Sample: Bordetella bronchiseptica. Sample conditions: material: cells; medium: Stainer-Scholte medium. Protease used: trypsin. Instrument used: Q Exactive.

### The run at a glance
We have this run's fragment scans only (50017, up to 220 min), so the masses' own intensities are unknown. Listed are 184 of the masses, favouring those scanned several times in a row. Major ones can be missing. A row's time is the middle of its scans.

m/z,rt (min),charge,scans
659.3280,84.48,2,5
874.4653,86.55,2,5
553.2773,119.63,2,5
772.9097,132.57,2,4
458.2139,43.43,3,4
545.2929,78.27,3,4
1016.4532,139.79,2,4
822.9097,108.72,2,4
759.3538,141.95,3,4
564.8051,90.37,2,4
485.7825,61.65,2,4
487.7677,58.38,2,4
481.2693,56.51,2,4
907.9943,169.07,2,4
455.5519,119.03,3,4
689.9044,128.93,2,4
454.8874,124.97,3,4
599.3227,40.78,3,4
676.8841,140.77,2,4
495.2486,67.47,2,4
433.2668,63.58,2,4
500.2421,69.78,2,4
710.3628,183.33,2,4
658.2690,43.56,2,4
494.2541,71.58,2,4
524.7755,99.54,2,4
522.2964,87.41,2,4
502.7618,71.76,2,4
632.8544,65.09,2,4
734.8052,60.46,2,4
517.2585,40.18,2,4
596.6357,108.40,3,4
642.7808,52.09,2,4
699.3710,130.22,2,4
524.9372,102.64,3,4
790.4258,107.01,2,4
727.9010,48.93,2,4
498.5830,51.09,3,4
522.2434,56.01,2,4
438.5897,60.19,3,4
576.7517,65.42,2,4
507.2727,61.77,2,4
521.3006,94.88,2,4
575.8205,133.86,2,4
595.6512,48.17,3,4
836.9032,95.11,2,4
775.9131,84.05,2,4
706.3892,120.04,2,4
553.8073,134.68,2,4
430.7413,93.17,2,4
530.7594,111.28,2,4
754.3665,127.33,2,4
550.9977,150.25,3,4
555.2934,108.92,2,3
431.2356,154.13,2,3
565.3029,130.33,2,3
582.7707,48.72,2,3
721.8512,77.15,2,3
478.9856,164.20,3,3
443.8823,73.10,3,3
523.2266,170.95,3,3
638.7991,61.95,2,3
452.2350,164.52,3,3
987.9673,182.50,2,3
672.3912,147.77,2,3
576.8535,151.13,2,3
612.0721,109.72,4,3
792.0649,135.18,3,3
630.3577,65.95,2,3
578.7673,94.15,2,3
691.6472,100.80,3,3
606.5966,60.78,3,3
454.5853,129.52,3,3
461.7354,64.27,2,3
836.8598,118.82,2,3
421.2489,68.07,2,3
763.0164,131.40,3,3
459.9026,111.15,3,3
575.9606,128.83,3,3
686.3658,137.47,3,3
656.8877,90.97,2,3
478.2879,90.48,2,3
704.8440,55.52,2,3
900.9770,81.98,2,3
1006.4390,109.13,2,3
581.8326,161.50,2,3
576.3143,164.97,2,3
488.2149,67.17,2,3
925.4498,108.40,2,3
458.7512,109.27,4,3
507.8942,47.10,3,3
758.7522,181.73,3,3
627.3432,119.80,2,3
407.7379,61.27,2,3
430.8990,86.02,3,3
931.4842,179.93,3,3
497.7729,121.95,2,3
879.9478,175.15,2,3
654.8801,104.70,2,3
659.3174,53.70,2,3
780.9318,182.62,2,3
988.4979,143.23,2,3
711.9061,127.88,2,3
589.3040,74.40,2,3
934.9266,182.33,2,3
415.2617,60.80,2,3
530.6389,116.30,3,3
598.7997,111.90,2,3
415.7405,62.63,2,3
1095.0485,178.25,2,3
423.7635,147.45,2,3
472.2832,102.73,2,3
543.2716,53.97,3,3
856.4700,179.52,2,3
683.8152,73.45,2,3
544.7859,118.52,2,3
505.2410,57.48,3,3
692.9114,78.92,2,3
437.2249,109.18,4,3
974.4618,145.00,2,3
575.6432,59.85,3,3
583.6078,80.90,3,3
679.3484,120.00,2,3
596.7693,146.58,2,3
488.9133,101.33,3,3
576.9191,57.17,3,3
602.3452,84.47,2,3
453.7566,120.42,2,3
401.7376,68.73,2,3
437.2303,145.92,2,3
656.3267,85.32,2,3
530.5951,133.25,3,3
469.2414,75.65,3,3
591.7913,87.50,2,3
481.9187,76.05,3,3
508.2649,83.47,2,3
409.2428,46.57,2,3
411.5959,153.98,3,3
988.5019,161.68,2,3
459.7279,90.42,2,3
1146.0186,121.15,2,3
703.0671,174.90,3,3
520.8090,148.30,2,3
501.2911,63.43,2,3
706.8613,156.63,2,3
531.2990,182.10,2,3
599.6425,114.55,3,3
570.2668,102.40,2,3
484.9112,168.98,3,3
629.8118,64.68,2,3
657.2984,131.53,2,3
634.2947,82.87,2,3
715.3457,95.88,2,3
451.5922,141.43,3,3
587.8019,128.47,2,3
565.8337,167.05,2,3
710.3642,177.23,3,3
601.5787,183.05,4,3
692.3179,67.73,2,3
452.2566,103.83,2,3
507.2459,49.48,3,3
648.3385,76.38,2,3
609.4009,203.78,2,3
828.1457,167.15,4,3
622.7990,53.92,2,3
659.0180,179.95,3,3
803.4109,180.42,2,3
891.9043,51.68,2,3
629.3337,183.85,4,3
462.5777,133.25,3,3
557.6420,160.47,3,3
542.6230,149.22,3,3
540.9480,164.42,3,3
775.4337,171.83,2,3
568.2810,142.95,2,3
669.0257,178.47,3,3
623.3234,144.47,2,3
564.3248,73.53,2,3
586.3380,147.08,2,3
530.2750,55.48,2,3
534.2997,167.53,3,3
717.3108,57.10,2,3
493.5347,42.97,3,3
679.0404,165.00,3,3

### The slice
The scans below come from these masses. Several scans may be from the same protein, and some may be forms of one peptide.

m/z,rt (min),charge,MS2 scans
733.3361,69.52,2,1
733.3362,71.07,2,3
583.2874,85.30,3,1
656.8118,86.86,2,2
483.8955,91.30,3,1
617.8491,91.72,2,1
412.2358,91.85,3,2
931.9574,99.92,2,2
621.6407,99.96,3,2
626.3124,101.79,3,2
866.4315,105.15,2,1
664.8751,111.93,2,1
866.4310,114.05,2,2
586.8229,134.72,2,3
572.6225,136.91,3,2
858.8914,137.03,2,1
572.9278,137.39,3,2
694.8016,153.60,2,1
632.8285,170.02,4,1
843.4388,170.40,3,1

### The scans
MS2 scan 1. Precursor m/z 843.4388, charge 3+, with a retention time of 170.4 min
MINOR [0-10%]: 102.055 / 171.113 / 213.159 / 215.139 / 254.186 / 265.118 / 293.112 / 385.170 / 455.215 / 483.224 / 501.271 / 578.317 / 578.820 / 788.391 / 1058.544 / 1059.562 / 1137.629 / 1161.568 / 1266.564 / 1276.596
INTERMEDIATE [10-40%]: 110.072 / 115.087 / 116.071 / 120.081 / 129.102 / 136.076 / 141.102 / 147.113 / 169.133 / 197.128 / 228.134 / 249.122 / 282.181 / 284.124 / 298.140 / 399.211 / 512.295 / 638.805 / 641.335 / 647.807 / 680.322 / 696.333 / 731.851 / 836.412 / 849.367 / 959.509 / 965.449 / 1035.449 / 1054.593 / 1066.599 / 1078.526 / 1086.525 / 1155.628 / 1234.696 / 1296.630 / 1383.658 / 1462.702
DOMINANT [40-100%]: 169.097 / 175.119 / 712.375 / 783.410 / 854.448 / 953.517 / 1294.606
Assignment: YELHHGVEITDPAIVAAAELSHR, very high, 99%
Protein: Chaperone protein ClpB (clpB, Q7WHB6)
Marked peaks: y8 (854.45), y9 (953.52), y7 (783.41), y6 (712.38), int. PA (169.10), b11 (1294.61), y1 (175.12), b11^2+ (647.81), b13^2+ (731.85), imm. H (110.07), imm. Y (136.08), int. PAI (282.18), b12^2+ (696.33), int. PA-28 (141.10), y5 (641.34), int. IT-18 (197.13), y4 (512.30), b13 (1462.70), y12 (1234.70), y10 (1066.60), b8 (965.45), b7 (836.41), y3 (399.21), int. DPA (284.12), b9 (1078.53), b5 (680.32), b11-18^2+ (638.81), b8^2+ (483.22), b2 (293.11), int. IT (215.14), a2 (265.12), b14^2+ (788.39), y11 (1137.63), b10-18 (1161.57), b11-18 (1276.60), int. VA (171.11), int. TDPA (385.17), imm. E (102.06), int. IV (213.16)
Apparently also in the isolation window: RVPLEESGMSPAEIWSNESQER (3+), giving y7 (849.37), y8 (1035.45), b10 (1086.53), b13 (1383.66)

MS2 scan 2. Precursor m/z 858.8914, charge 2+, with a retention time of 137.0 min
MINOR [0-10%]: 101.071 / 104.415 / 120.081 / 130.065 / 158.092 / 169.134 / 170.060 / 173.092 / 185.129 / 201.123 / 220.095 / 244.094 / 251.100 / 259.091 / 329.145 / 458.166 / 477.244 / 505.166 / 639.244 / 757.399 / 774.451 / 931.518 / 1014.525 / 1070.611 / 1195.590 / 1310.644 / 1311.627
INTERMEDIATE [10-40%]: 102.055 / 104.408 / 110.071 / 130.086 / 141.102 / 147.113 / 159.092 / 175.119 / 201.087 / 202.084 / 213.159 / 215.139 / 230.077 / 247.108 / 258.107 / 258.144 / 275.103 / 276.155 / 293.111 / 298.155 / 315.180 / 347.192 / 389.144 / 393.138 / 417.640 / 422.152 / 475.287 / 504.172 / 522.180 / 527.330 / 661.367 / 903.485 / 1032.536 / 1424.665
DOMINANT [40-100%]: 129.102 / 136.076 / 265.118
Assignment: EYNDYEEIWKAEK, very high, 99%
Protein: Chaperone protein ClpB (clpB, Q7WHB6)
Marked peaks: imm. Y (136.08), a2 (265.12), y1-18 (129.10), y3 (347.19), y1 (147.11), y5 (661.37), y4 (475.29), b4-18 (504.17), y1-17 (130.09), b2 (293.11), b3-18 (389.14), int. ND (230.08), imm. W (159.09), y8 (1032.54), b2-18 (275.10), int. WK (315.18), y2 (276.16), int. ND-28 (202.08), y7 (903.49), b4 (522.18), y2-18 (258.14), int. YND (393.14), y11 (1424.67), a1 (102.06), int. EE (259.09), y9 (1195.59), y8-18 (1014.53), y6 (774.45)
Apparently also in the isolation window: AEGAMDAGNMLKPALAR (2+), giving y1 (175.12), b2 (201.09), b3 (258.11), b4 (329.15), y5 (527.33), y10 (1070.61)

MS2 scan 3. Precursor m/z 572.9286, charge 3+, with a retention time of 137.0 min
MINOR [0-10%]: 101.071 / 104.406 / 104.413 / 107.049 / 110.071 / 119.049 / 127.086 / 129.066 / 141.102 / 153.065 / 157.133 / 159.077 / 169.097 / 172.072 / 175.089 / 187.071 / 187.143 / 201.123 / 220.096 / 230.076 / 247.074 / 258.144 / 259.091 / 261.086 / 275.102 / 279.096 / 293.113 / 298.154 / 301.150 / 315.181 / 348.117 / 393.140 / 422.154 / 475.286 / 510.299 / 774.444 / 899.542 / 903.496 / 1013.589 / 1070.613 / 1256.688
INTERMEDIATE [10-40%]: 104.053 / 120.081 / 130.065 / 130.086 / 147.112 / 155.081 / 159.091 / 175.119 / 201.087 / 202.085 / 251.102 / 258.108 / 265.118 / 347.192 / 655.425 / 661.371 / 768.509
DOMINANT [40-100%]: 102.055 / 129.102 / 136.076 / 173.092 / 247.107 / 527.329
Same neutral mass as scan 2, at another charge and at about the same time. Shared peaks include that scan's b2, y1, y3, y4, y5, y6 and y7.
Assignment: EYNDYEEIWKAEK, very high, 99%
Protein: Chaperone protein ClpB (clpB, Q7WHB6)
Marked peaks: imm. Y (136.08), a1 (102.06), y1-18 (129.10), a2 (265.12), y5 (661.37), y3 (347.19), y1 (147.11), imm. W (159.09), y1-17 (130.09), y4 (475.29), y7 (903.50), int. YND (393.14), y6 (774.44), b2 (293.11), b2-18 (275.10), int. YEE (422.15), y2-18 (258.14)
Apparently also in the isolation window: AEGAMDAGNMLKPALAR (3+), giving y1 (175.12), b2 (201.09), b3 (258.11), y5 (527.33), y6 (655.43), y7 (768.51), y8 (899.54), y9 (1013.59), y10 (1070.61)

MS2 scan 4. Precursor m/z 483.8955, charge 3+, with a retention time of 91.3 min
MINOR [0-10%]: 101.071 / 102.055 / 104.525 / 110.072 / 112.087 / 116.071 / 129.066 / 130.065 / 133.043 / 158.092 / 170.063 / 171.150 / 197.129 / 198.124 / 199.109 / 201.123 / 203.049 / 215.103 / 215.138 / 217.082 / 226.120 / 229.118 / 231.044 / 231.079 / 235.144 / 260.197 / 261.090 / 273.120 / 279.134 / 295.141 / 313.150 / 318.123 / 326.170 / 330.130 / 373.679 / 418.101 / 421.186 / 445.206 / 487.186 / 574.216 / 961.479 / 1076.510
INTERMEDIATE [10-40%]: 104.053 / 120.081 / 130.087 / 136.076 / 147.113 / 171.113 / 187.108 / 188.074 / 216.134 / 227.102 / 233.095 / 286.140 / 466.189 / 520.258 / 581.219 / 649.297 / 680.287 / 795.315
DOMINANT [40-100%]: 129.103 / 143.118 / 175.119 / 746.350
Assignment: MEIDSKPEVMDR, very high, 99%
Protein: Chaperone protein ClpB (clpB, Q7WHB6)
Marked peaks: y6 (746.35), y1 (175.12), imm. M (104.05), a2 (233.10), y4 (520.26), y5 (649.30), b2 (261.09), y3 (421.19), y1-17 (158.09), int. PEV (326.17), y6^2+ (373.68), imm. E (102.06), imm. R-17 (112.09), y9 (1076.51), y8 (961.48), y2-17 (273.12)
Apparently also in the isolation window: GLDVDMC[+57.0215]R (2+), giving b2 (171.11), b3 (286.14), y3 (466.19), y4 (581.22), y5 (680.29), y6 (795.32)

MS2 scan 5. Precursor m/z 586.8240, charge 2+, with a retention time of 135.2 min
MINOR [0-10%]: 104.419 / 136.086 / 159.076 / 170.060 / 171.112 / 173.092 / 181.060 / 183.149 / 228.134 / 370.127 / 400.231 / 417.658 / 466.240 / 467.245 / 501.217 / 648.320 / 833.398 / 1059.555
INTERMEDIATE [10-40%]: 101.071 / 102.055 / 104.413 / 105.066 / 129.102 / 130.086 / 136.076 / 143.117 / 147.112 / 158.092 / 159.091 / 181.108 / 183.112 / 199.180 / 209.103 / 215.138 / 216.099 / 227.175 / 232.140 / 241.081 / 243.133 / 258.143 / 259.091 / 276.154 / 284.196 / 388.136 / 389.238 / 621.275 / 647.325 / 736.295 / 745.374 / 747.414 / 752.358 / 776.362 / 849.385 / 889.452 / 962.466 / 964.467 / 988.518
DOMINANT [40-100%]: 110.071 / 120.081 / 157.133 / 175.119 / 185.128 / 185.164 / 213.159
Assignment: LAVIEEELEK, very high, 99%
Protein: Chaperone protein ClpB (clpB, Q7WHB6)
Marked peaks: b2 (185.13), a2 (157.13), y6 (776.36), y1-18 (129.10), y7 (889.45), y1 (147.11), y5 (647.33), b3 (284.20), y8 (988.52), imm. E (102.06), y3 (389.24), y1-17 (130.09), int. EEE (388.14), y2-18 (258.14), y2 (276.15), int. IEEE (501.22), y9 (1059.56)

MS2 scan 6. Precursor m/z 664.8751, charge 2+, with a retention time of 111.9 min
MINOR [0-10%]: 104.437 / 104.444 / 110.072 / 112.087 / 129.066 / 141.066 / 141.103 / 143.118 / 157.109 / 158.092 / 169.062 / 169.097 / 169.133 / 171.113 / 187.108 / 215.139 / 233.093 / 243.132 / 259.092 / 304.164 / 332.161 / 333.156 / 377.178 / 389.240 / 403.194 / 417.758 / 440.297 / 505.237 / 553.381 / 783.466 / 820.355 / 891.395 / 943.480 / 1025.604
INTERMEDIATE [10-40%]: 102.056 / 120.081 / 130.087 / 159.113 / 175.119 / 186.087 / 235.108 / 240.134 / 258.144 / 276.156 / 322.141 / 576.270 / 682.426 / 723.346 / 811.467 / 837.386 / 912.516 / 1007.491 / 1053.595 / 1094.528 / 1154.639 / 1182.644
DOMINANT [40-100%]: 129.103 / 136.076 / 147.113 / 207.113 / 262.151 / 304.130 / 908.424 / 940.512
Compared with scan 5, this peptide measures about 156.10 Da heavier. The peaks in common include scan 5's y1, y2 and y3. Moved by the same mass: that scan's b3 to 440.30 (b4 here).
Assignment: RLAVIEEELEK, very high, 99%
Protein: Chaperone protein ClpB (clpB, Q7WHB6)
Marked peaks: y1-18 (129.10), y1 (147.11), b8 (940.51), imm. E (102.06), y1-17 (130.09), y2-18 (258.14), y2 (276.16), b10 (1182.64), b7 (811.47), b6 (682.43), a8 (912.52), y10-18 (1154.64), b9 (1053.60), a9 (1025.60), b5 (553.38), imm. R-17 (112.09), y3 (389.24), b4 (440.30)
Apparently also in the isolation window: AYSVANFAQDSR (2+), giving y1 (175.12), b2 (235.11), y2 (262.15), b3 (322.14), y3 (377.18), y4 (505.24), y5 (576.27), y6 (723.35), y7 (837.39), y8 (908.42), y9 (1007.49), y10 (1094.53)

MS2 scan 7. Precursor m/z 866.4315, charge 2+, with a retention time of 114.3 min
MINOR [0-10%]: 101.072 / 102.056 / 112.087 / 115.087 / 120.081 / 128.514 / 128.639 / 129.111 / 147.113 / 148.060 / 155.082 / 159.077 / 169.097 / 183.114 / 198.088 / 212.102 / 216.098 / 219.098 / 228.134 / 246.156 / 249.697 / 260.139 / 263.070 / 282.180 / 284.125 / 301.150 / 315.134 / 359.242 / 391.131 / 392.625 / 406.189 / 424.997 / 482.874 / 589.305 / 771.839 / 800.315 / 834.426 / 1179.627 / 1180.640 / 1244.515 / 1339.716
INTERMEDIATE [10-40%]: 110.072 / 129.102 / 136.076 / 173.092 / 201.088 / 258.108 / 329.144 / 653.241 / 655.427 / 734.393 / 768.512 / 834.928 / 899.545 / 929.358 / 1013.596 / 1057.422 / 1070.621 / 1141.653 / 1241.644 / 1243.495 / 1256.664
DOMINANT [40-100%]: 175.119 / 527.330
Assignment: AEGAM[+15.9949]DAGNMLKPALAR, very high, 99%
Protein: Chaperone protein ClpB (clpB, Q7WHB6)
Marked peaks: y5 (527.33), y1 (175.12), y10 (1070.62), b3 (258.11), y6 (655.43), y11 (1141.65), y7 (768.51), precursor-64^2+ M+1 (834.93), y9 (1013.60), b2 (201.09), a2 (173.09), y8 (899.55), b4 (329.14), a4 (301.15), int. PAL (282.18), y2 (246.16), y13-64 (1339.72), int. GAM[+15.9949]D (391.13), precursor-64^2+ (834.43), imm. E (102.06), int. PA (169.10), int. M[+15.9949]D (263.07), y3 (359.24), imm. R-17 (112.09)

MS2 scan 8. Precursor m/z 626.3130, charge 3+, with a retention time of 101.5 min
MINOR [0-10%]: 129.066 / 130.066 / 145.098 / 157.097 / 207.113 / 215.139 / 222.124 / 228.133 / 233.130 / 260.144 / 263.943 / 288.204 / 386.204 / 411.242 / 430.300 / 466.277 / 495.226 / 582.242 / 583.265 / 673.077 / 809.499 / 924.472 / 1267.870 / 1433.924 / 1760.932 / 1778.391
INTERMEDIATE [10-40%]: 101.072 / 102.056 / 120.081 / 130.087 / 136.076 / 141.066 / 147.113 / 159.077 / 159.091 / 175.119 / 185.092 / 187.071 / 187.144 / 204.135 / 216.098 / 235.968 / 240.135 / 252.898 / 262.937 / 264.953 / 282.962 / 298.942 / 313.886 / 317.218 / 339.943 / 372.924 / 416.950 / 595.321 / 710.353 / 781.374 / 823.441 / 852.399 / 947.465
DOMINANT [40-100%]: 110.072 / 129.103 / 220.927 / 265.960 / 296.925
Assignment: GE[+14.0157]LHC[+57.0215]IGATTLDEYRK, very low, 35%; another sequence or form, moderate, 65%
Protein: Chaperone protein ClpB (clpB, Q7WHB6), if the peptide is right
Marked peaks: y1-18 (129.10), imm. H (110.07), imm. Y (136.08), y5 (710.35), y1-17 (130.09), y1 (147.11), y6 (823.44), imm. E (102.06), y4 (595.32), b8 (852.40), b7 (781.37), y3 (466.28), y7 (924.47)

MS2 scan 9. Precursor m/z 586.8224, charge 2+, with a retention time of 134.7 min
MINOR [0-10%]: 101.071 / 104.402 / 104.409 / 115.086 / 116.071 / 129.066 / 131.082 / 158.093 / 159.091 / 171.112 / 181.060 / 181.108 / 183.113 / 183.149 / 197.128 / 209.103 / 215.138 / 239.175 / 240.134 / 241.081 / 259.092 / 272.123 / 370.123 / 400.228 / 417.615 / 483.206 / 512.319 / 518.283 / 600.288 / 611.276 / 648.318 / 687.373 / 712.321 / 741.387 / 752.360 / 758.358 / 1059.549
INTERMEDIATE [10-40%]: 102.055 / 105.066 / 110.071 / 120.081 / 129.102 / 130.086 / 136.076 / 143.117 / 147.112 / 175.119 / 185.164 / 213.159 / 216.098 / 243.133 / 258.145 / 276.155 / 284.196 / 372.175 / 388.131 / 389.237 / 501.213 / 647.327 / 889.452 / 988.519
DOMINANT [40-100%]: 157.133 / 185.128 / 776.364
The same precursor as scan 5. Shared peaks include that scan's y1, y2, y3, y5, y6, y7, y8 and y9.
Assignment: LAVIEEELEK, very high, 99%
Protein: Chaperone protein ClpB (clpB, Q7WHB6)
Marked peaks: b2 (185.13), a2 (157.13), y6 (776.36), int. VI-28 (185.16), y7 (889.45), int. IE (243.13), y1-18 (129.10), y8 (988.52), b3 (284.20), y1 (147.11), y5 (647.33), int. EEE (388.13), int. IEE (372.18), y2 (276.16), y3 (389.24), y2-18 (258.15), y1-17 (130.09), int. VI (213.16), imm. E (102.06), int. AV-28 (143.12), int. IE-28 (215.14), y9 (1059.55), int. EE (259.09), y4 (518.28), int. AV (171.11), int. EE-18 (241.08), y6-18 (758.36), int. EEE-18 (370.12)

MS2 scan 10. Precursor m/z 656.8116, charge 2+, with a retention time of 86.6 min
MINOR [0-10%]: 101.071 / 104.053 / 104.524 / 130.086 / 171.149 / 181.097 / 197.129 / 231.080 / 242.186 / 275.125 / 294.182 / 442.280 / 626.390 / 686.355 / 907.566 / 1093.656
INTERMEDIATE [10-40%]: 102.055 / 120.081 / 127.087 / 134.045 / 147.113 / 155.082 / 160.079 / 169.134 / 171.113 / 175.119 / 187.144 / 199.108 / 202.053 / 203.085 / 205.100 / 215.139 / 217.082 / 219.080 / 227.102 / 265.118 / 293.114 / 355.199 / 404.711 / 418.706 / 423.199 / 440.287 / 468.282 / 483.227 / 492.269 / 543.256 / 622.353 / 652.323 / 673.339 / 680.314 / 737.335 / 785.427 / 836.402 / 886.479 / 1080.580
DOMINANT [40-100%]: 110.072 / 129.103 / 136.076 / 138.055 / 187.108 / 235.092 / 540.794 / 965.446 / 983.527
Relative to scan 1, the neutral mass is about 1215.69 Da lighter. The peaks in common include scan 1's b2, b5, b7, b8 and b8^2+.
Assignment: YELHHGVEITD, very high, 99%
Protein: Chaperone protein ClpB (clpB, Q7WHB6)
Marked peaks: imm. Y (136.08), y2 (235.09), b8 (965.45), imm. H (110.07), b8^2+ (483.23), a2 (265.12), b2 (293.11), imm. E (102.06), b7 (836.40), y1 (134.05), int. HGVE (423.20), y2-18 (217.08), b4 (543.26), b5 (680.31), b6 (737.34), a5 (652.32), b7^2+ (418.71)

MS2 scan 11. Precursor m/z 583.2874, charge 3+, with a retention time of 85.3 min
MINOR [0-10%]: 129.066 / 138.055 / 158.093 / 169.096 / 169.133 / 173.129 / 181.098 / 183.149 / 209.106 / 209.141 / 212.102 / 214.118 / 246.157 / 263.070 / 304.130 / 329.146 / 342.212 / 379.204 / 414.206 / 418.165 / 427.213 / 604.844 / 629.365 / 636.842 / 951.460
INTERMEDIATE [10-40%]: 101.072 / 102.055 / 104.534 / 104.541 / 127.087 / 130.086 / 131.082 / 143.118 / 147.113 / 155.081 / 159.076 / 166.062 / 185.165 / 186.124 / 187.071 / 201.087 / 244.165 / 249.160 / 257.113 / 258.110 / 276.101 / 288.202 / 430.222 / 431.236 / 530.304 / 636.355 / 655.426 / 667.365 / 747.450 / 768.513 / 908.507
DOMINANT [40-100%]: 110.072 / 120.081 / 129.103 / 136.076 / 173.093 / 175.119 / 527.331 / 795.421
Against scan 7, the neutral mass is about 15.99 Da heavier. Recurring here: scan 7's b2, b3, b4, y1, y2, y5, y6 and y7.
Assignment: AEGAM[+15.9949]DAGNM[+15.9949]LKPALAR, very high, 99%
Protein: Chaperone protein ClpB (clpB, Q7WHB6)
Marked peaks: y5 (527.33), y1 (175.12), a2 (173.09), imm. E (102.06), b2 (201.09), b3 (258.11), y6 (655.43), int. GAM[+15.9949] (276.10), y7 (768.51), y2 (246.16), y12^2+ (636.84), y1-17 (158.09), b4 (329.15), y3-17 (342.21), y12-64^2+ (604.84)

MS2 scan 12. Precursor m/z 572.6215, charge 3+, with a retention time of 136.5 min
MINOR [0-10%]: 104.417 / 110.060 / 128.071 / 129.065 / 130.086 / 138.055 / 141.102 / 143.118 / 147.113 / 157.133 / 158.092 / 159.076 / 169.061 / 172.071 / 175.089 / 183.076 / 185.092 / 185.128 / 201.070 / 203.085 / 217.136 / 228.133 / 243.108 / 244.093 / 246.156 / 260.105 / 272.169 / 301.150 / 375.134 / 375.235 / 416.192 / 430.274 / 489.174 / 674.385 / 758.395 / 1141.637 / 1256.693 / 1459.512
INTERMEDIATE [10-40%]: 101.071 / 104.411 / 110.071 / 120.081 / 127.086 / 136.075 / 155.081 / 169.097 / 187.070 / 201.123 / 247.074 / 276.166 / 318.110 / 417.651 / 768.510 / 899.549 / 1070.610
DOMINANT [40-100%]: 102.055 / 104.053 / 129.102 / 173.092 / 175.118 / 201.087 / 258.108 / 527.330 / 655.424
Against scan 7, the neutral mass is about 16.01 Da lighter. Shared peaks include that scan's y1, y2, y5, y6, y7, y8, y10 and y11.
Assignment: AEGAMDAGNMLKPALAR, very high, 99%
Protein: Chaperone protein ClpB (clpB, Q7WHB6)
Marked peaks: a2 (173.09), y5 (527.33), b2 (201.09), imm. E (102.06), imm. M (104.05), b3 (258.11), y6 (655.42), y1 (175.12), y7 (768.51), y10 (1070.61), int. MD (247.07), y8 (899.55), int. AMD (318.11), int. GA-28 (101.07), int. EG (187.07), int. PA (169.10), int. GA (129.07), int. AGN (243.11), int. GN (172.07), int. EG-18 (169.06), int. AL-28 (157.13), int. DAG (244.09), y1-17 (158.09), int. EG-28 (159.08), y11 (1141.64), y2 (246.16), int. GAM (260.11), y15^2+ (758.40), int. AM-28 (175.09), int. AL (185.13), int. AM (203.09), y4 (430.27), int. GAMD (375.13), b2-18 (183.08), int. PA-28 (141.10)

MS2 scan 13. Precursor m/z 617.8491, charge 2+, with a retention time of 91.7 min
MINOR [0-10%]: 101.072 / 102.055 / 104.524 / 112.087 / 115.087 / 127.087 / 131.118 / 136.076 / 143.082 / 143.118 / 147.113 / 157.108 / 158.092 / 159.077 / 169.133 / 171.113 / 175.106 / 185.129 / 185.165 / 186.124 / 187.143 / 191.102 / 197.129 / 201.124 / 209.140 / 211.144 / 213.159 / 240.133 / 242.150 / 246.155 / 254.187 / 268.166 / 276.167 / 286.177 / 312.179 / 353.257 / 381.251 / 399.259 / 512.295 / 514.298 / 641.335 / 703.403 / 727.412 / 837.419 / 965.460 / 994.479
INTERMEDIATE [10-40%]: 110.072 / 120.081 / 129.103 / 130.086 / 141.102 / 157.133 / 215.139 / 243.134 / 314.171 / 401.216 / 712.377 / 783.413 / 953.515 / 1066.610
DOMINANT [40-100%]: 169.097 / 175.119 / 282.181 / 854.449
Relative to scan 1, this peptide measures about 1293.61 Da lighter. The peaks in common include that scan's y1, y4, y5, y6, y7, y8, y9 and y10.
Assignment: PAIVAAAELSHR, very high, 99%
Protein: Chaperone protein ClpB (clpB, Q7WHB6)
Marked peaks: b2 (169.10), y8 (854.45), b3 (282.18), y1 (175.12), a2 (141.10), int. AEL (314.17), imm. H (110.07), y9 (953.52), y7 (783.41), int. EL (243.13), y6 (712.38), int. EL-28 (215.14), y10 (1066.61), int. AI-28 (157.13), int. VAA (242.15), int. AI (185.13), y5 (641.34), int. VA-28 (143.12), y4 (512.30), int. AA-28 (115.09), y1-17 (158.09), int. VA (171.11), int. IV-28 (185.17), b4 (381.25), imm. R-17 (112.09), a4 (353.26), imm. E (102.06), y2 (312.18), int. IV (213.16), int. LS (201.12), y8-17 (837.42), a3 (254.19), int. AA (143.08), y1-18 (157.11)

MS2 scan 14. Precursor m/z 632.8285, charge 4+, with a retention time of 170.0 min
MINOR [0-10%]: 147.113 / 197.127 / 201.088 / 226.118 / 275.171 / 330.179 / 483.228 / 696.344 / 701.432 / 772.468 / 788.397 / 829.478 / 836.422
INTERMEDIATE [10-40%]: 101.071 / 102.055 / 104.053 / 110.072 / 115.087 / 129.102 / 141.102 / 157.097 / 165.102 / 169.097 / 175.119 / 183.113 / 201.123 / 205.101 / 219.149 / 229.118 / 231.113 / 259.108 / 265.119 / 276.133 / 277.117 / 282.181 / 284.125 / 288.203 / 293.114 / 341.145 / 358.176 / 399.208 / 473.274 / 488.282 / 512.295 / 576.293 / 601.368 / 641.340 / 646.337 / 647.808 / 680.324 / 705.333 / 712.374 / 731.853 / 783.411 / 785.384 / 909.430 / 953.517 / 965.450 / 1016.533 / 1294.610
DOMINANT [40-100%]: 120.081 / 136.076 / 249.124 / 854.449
Same neutral mass as scan 1, in a different charge state and at about the same time. The peaks in common include that scan's y1, y3, y4, y5, y6, y7, y8 and y9.
Assignment: YELHHGVEITDPAIVAAAELSHR, very high, 99%
Protein: Chaperone protein ClpB (clpB, Q7WHB6)
Marked peaks: imm. Y (136.08), y8 (854.45), y7 (783.41), y6 (712.37), y1 (175.12), y9 (953.52), imm. H (110.07), b11^2+ (647.81), y4 (512.30), imm. E (102.06), y5 (641.34), a2 (265.12), int. PAI (282.18), b13^2+ (731.85), y3 (399.21), b8 (965.45), b2 (293.11), b11 (1294.61), int. DPA (284.13), b8^2+ (483.23), b14^2+ (788.40)

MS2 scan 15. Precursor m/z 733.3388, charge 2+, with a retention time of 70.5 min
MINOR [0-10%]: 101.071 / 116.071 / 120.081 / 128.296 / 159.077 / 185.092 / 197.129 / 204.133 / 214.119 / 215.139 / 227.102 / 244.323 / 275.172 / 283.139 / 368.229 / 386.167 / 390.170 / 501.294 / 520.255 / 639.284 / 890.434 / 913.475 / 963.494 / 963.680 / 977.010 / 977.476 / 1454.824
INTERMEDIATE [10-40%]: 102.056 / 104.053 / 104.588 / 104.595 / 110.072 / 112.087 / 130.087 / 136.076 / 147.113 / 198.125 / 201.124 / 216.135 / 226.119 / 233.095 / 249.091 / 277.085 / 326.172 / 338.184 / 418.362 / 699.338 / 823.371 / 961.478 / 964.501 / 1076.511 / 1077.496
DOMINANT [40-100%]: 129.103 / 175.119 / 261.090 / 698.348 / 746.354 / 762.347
Compared with scan 4, this peptide measures about 16.00 Da heavier. Recurring here: scan 4's y1, y4, y6, y8 and y9. Moved by the same mass: that scan's b2 to 277.09.
Assignment: M[+15.9949]EIDSKPEVMDR, very high, 99%
Protein: Chaperone protein ClpB (clpB, Q7WHB6)
Marked peaks: y1 (175.12), y6 (746.35), imm. M (104.05), y9 (1076.51), b2 (277.09), b3-64 (326.17), y8 (961.48), a2 (249.09), imm. E (102.06), imm. R-17 (112.09), y4 (520.26), b3 (390.17)

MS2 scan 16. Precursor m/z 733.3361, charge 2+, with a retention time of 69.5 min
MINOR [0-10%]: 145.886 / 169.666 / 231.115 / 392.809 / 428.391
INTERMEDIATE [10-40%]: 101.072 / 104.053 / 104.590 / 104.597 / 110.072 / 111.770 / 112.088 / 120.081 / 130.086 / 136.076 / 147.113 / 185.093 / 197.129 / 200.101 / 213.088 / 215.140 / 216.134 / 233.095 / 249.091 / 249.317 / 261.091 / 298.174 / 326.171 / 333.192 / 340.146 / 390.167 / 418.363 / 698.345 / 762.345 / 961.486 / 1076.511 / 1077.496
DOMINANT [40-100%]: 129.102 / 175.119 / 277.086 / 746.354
The same precursor as scan 15. Shared peaks include that scan's b2, b3, y1, y6, y8 and y9.
Assignment: M[+15.9949]EIDSKPEVMDR, high, 90%
Protein: Chaperone protein ClpB (clpB, Q7WHB6)
Marked peaks: y1 (175.12), y6 (746.35), b2 (277.09), b3 (390.17), a2 (249.09), y9 (1076.51), y8 (961.49), b2-64 (213.09), b3-64 (326.17), imm. M (104.05), imm. R-17 (112.09)

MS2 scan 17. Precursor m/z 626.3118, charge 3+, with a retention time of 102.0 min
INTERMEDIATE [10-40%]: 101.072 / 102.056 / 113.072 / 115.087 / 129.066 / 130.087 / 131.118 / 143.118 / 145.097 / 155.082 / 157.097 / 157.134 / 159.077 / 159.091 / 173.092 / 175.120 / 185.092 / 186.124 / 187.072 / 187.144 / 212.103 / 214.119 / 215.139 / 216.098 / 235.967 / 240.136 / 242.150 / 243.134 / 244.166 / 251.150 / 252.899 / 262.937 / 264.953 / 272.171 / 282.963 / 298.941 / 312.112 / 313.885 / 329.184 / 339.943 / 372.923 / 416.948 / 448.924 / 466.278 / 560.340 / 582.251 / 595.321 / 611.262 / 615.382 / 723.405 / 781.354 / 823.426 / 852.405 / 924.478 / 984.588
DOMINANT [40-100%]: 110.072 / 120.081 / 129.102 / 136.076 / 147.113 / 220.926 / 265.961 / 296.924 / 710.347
Assignment: GELHC[+71.0371]IGATTLDEYRK, moderate, 70%; another sequence or form, very low, 30%
Protein: Chaperone protein ClpB (clpB, Q7WHB6), if the peptide is right
Marked peaks: y1-18 (129.10), imm. H (110.07), imm. Y (136.08), y5 (710.35), y1 (147.11), y1-17 (130.09), imm. E (102.06), y6 (823.43), y4 (595.32), b2 (187.07), y7 (924.48), y3 (466.28), b5 (611.26), a2 (159.08), b8 (852.41), int. IGA (242.15)

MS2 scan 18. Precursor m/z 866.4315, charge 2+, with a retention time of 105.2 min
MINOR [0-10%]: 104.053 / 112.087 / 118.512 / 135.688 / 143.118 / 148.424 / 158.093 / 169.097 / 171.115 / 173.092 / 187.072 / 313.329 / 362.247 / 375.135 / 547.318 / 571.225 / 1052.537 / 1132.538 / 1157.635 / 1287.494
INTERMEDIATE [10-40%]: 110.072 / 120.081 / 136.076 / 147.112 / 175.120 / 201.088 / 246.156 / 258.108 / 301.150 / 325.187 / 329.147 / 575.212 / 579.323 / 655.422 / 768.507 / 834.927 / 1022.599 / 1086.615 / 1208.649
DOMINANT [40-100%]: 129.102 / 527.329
The same precursor as scan 7, but 9 min earlier. A modification may sit on another residue here, which would move the fragments between the two sites. Shared peaks include scan 7's b2, b3, b4, y1, y2, y5, y6 and y7.
Assignment: AEGAMDAGNM[+15.9949]LKPALAR, very high, 99%
Protein: Chaperone protein ClpB (clpB, Q7WHB6)
Marked peaks: y5 (527.33), b3 (258.11), y1 (175.12), a4 (301.15), b4 (329.15), b2 (201.09), y6 (655.42), y2 (246.16), y11^2+ (579.32), y7 (768.51), y10 (1086.62), b6 (575.21), y11 (1157.64), y1-17 (158.09), int. EG (187.07), a2 (173.09), int. GAMD (375.14), imm. R-17 (112.09), int. PA (169.10), imm. M (104.05)

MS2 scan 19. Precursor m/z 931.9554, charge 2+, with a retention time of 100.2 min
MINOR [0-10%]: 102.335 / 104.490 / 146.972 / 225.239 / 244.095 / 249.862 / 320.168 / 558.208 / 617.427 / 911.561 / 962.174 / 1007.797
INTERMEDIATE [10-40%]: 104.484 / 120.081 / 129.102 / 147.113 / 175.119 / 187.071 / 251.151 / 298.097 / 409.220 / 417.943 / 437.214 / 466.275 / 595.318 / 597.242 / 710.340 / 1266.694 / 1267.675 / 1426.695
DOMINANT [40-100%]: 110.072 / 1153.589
Assignment: GELHC[+57.0215]IGATTLDEYRK, very high, 99%
Protein: Chaperone protein ClpB (clpB, Q7WHB6)
Marked peaks: imm. H (110.07), b11 (1153.59), y12 (1426.70), a4 (409.22), b4 (437.21), b5 (597.24), y4 (595.32), y11 (1266.69), int. HC[+57.0215] (298.10), y1-18 (129.10), y1 (147.11), b6 (710.34), y3 (466.28), int. LH (251.15), b2 (187.07)

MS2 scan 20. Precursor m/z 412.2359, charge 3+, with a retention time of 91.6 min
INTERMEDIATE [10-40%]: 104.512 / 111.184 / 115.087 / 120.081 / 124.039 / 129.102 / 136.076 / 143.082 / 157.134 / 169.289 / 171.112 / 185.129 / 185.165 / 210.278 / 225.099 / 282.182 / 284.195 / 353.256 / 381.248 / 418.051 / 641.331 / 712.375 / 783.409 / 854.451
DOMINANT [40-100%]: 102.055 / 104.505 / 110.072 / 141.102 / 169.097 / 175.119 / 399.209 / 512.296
Same neutral mass as scan 13, in a different charge state and at about the same time. Shared peaks include scan 13's b3, b4, y1, y4, y5, y6, y7 and y8.
Assignment: PAIVAAAELSHR, very high, 99%
Protein: Chaperone protein ClpB (clpB, Q7WHB6)
Marked peaks: y1 (175.12), b2 (169.10), imm. E (102.06), y3 (399.21), a2 (141.10), y4 (512.30), imm. H (110.07), b3 (282.18), y5 (641.33), int. AA (143.08), y8 (854.45), y6 (712.38), int. AI (185.13), b4 (381.25), int. AI-28 (157.13), y7 (783.41), int. SH (225.10), int. AIV (284.20), a4 (353.26), int. AA-28 (115.09), int. VA (171.11)

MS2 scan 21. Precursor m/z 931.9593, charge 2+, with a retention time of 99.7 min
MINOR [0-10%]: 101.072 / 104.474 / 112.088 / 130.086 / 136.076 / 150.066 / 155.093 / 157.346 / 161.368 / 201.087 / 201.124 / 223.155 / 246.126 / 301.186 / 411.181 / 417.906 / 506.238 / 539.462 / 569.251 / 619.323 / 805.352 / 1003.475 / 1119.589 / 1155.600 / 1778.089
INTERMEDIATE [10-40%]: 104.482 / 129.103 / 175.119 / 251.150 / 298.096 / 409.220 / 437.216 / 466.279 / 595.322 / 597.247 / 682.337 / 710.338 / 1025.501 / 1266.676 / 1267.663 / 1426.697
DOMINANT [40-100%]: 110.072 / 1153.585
Same precursor as scan 19. Recurring here: scan 19's b4, b5, b6, y3, y4, y11 and y12.
Assignment: GELHC[+57.0215]IGATTLDEYRK, high, 90%
Protein: Chaperone protein ClpB (clpB, Q7WHB6)
Marked peaks: imm. H (110.07), y12 (1426.70), b5 (597.25), y11 (1266.68), b4 (437.22), a4 (409.22), y4 (595.32), int. HC[+57.0215] (298.10), int. LH (251.15), b6 (710.34), y3 (466.28), a6 (682.34), y1-18 (129.10), int. LHC[+57.0215] (411.18), int. LH-28 (223.16), a5 (569.25), imm. Y (136.08), y1-17 (130.09), imm. R-17 (112.09)

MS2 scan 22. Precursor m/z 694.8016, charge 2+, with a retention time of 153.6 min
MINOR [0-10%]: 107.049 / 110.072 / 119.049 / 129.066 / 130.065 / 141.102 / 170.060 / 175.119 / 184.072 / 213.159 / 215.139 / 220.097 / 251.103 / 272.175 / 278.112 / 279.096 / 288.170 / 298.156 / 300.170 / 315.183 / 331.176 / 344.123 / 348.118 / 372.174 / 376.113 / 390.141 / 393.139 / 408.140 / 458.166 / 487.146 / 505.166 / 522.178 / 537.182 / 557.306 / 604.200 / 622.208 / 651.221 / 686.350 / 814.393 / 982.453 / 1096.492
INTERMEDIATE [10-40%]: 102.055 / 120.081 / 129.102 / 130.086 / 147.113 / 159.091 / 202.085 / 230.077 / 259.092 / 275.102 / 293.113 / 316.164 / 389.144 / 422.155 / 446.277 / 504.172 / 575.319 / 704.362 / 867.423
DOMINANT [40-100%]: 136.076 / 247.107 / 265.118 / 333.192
Compared with scan 3, this peptide measures about 328.18 Da lighter. Shared peaks include that scan's b2 and y1. Shifted by that mass: scan 3's y5 to 333.19 (y2 here), y6 to 446.28 (y3 here), y7 to 575.32 (y4 here).
Assignment: EYNDYEEIWK, very high, 99%
Protein: Chaperone protein ClpB (clpB, Q7WHB6)
Marked peaks: imm. Y (136.08), a2 (265.12), y2 (333.19), y1 (147.11), y1-17 (130.09), imm. W (159.09), b3-18 (389.14), a1 (102.06), b4-18 (504.17), b2-18 (275.10), y1-18 (129.10), y5 (704.36), int. YEE (422.16), b2 (293.11), y6 (867.42), y3 (446.28), int. ND (230.08), int. EE (259.09), y2-17 (316.16), y4 (575.32), y8 (1096.49), y7 (982.45), int. YND (393.14), int. DYEE (537.18), int. DY-28 (251.10), b4 (522.18), int. DYE (408.14), int. YN (278.11), int. IW (300.17), int. EEI (372.17), y2-18 (315.18), int. IW-28 (272.18), y5-18 (686.35), int. DY (279.10), y4-18 (557.31)

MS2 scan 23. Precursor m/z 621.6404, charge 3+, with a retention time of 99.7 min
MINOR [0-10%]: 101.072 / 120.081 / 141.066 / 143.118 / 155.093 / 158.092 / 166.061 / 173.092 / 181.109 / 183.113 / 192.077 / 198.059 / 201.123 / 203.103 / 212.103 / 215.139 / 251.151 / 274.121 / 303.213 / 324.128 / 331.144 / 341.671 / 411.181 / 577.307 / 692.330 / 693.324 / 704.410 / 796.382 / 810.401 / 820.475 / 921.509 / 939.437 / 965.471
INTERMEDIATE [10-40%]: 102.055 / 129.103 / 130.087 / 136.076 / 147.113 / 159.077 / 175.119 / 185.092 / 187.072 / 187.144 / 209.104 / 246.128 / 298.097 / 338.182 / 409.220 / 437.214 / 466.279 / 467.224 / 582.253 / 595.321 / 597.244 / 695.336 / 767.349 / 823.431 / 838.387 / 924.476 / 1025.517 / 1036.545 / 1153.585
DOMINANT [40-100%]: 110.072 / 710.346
The same neutral mass as scan 19, in a different charge state and at about the same time. The peaks in common include that scan's b2, b4, b5, y1, y3 and y4.
Assignment: GELHC[+57.0215]IGATTLDEYRK, very high, 99%
Protein: Chaperone protein ClpB (clpB, Q7WHB6)
Marked peaks: y5 (710.35), imm. H (110.07), y6 (823.43), y4 (595.32), y3 (466.28), int. TL-28 (187.14), y1-18 (129.10), y7 (924.48), b8 (838.39), b7 (767.35), b2 (187.07), y1-17 (130.09), int. TT-18 (185.09), int. C[+57.0215]I-28 (246.13), a2 (159.08), imm. Y (136.08), b5 (597.24), b4 (437.21), imm. E (102.06), int. HC[+57.0215] (298.10), y8 (1025.52), a4 (409.22), y1 (147.11), int. TL (215.14), int. LH (251.15), int. LHC[+57.0215] (411.18), int. C[+57.0215]I (274.12), y5-17 (693.32), int. TT (203.10), y2 (303.21), b9 (939.44), int. AT (173.09), y4-18 (577.31), int. C[+57.0215]IG (331.14)

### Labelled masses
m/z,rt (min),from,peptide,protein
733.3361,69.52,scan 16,M[+15.9949]EIDSKPEVMDR,clpB
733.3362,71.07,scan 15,M[+15.9949]EIDSKPEVMDR,clpB
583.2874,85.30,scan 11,AEGAM[+15.9949]DAGNM[+15.9949]LKPALAR,clpB
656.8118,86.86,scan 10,YELHHGVEITD,clpB
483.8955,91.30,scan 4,MEIDSKPEVMDR,clpB
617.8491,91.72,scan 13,PAIVAAAELSHR,clpB
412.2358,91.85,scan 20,PAIVAAAELSHR,clpB
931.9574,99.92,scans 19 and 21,GELHC[+57.0215]IGATTLDEYRK,clpB
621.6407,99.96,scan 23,GELHC[+57.0215]IGATTLDEYRK,clpB
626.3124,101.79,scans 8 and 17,GELHC[+71.0371]IGATTLDEYRK (uncertain),"clpB, if the peptide is right"
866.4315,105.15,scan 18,AEGAMDAGNM[+15.9949]LKPALAR,clpB
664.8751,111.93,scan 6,RLAVIEEELEK,clpB
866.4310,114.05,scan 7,AEGAM[+15.9949]DAGNMLKPALAR,clpB
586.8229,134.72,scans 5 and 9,LAVIEEELEK,clpB
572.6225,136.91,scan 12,AEGAMDAGNMLKPALAR,clpB
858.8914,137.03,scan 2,EYNDYEEIWKAEK,clpB
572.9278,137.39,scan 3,EYNDYEEIWKAEK,clpB
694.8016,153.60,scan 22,EYNDYEEIWK,clpB
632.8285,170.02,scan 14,YELHHGVEITDPAIVAAAELSHR,clpB
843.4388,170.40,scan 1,YELHHGVEITDPAIVAAAELSHR,clpB

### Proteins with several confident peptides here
- Scans 1, 2, 3, 4, 5, 6, 7, 9, 10, 11, 12, 13, 14, 15, 16, 18, 19, 20, 21, 22 and 23: 10 peptides of Chaperone protein ClpB (clpB, Q7WHB6). These scans cover residues 288-320, 356-378, 402-413, 439-449 and 453-465 of its 865 residues. Scans 8 and 17 may belong here too.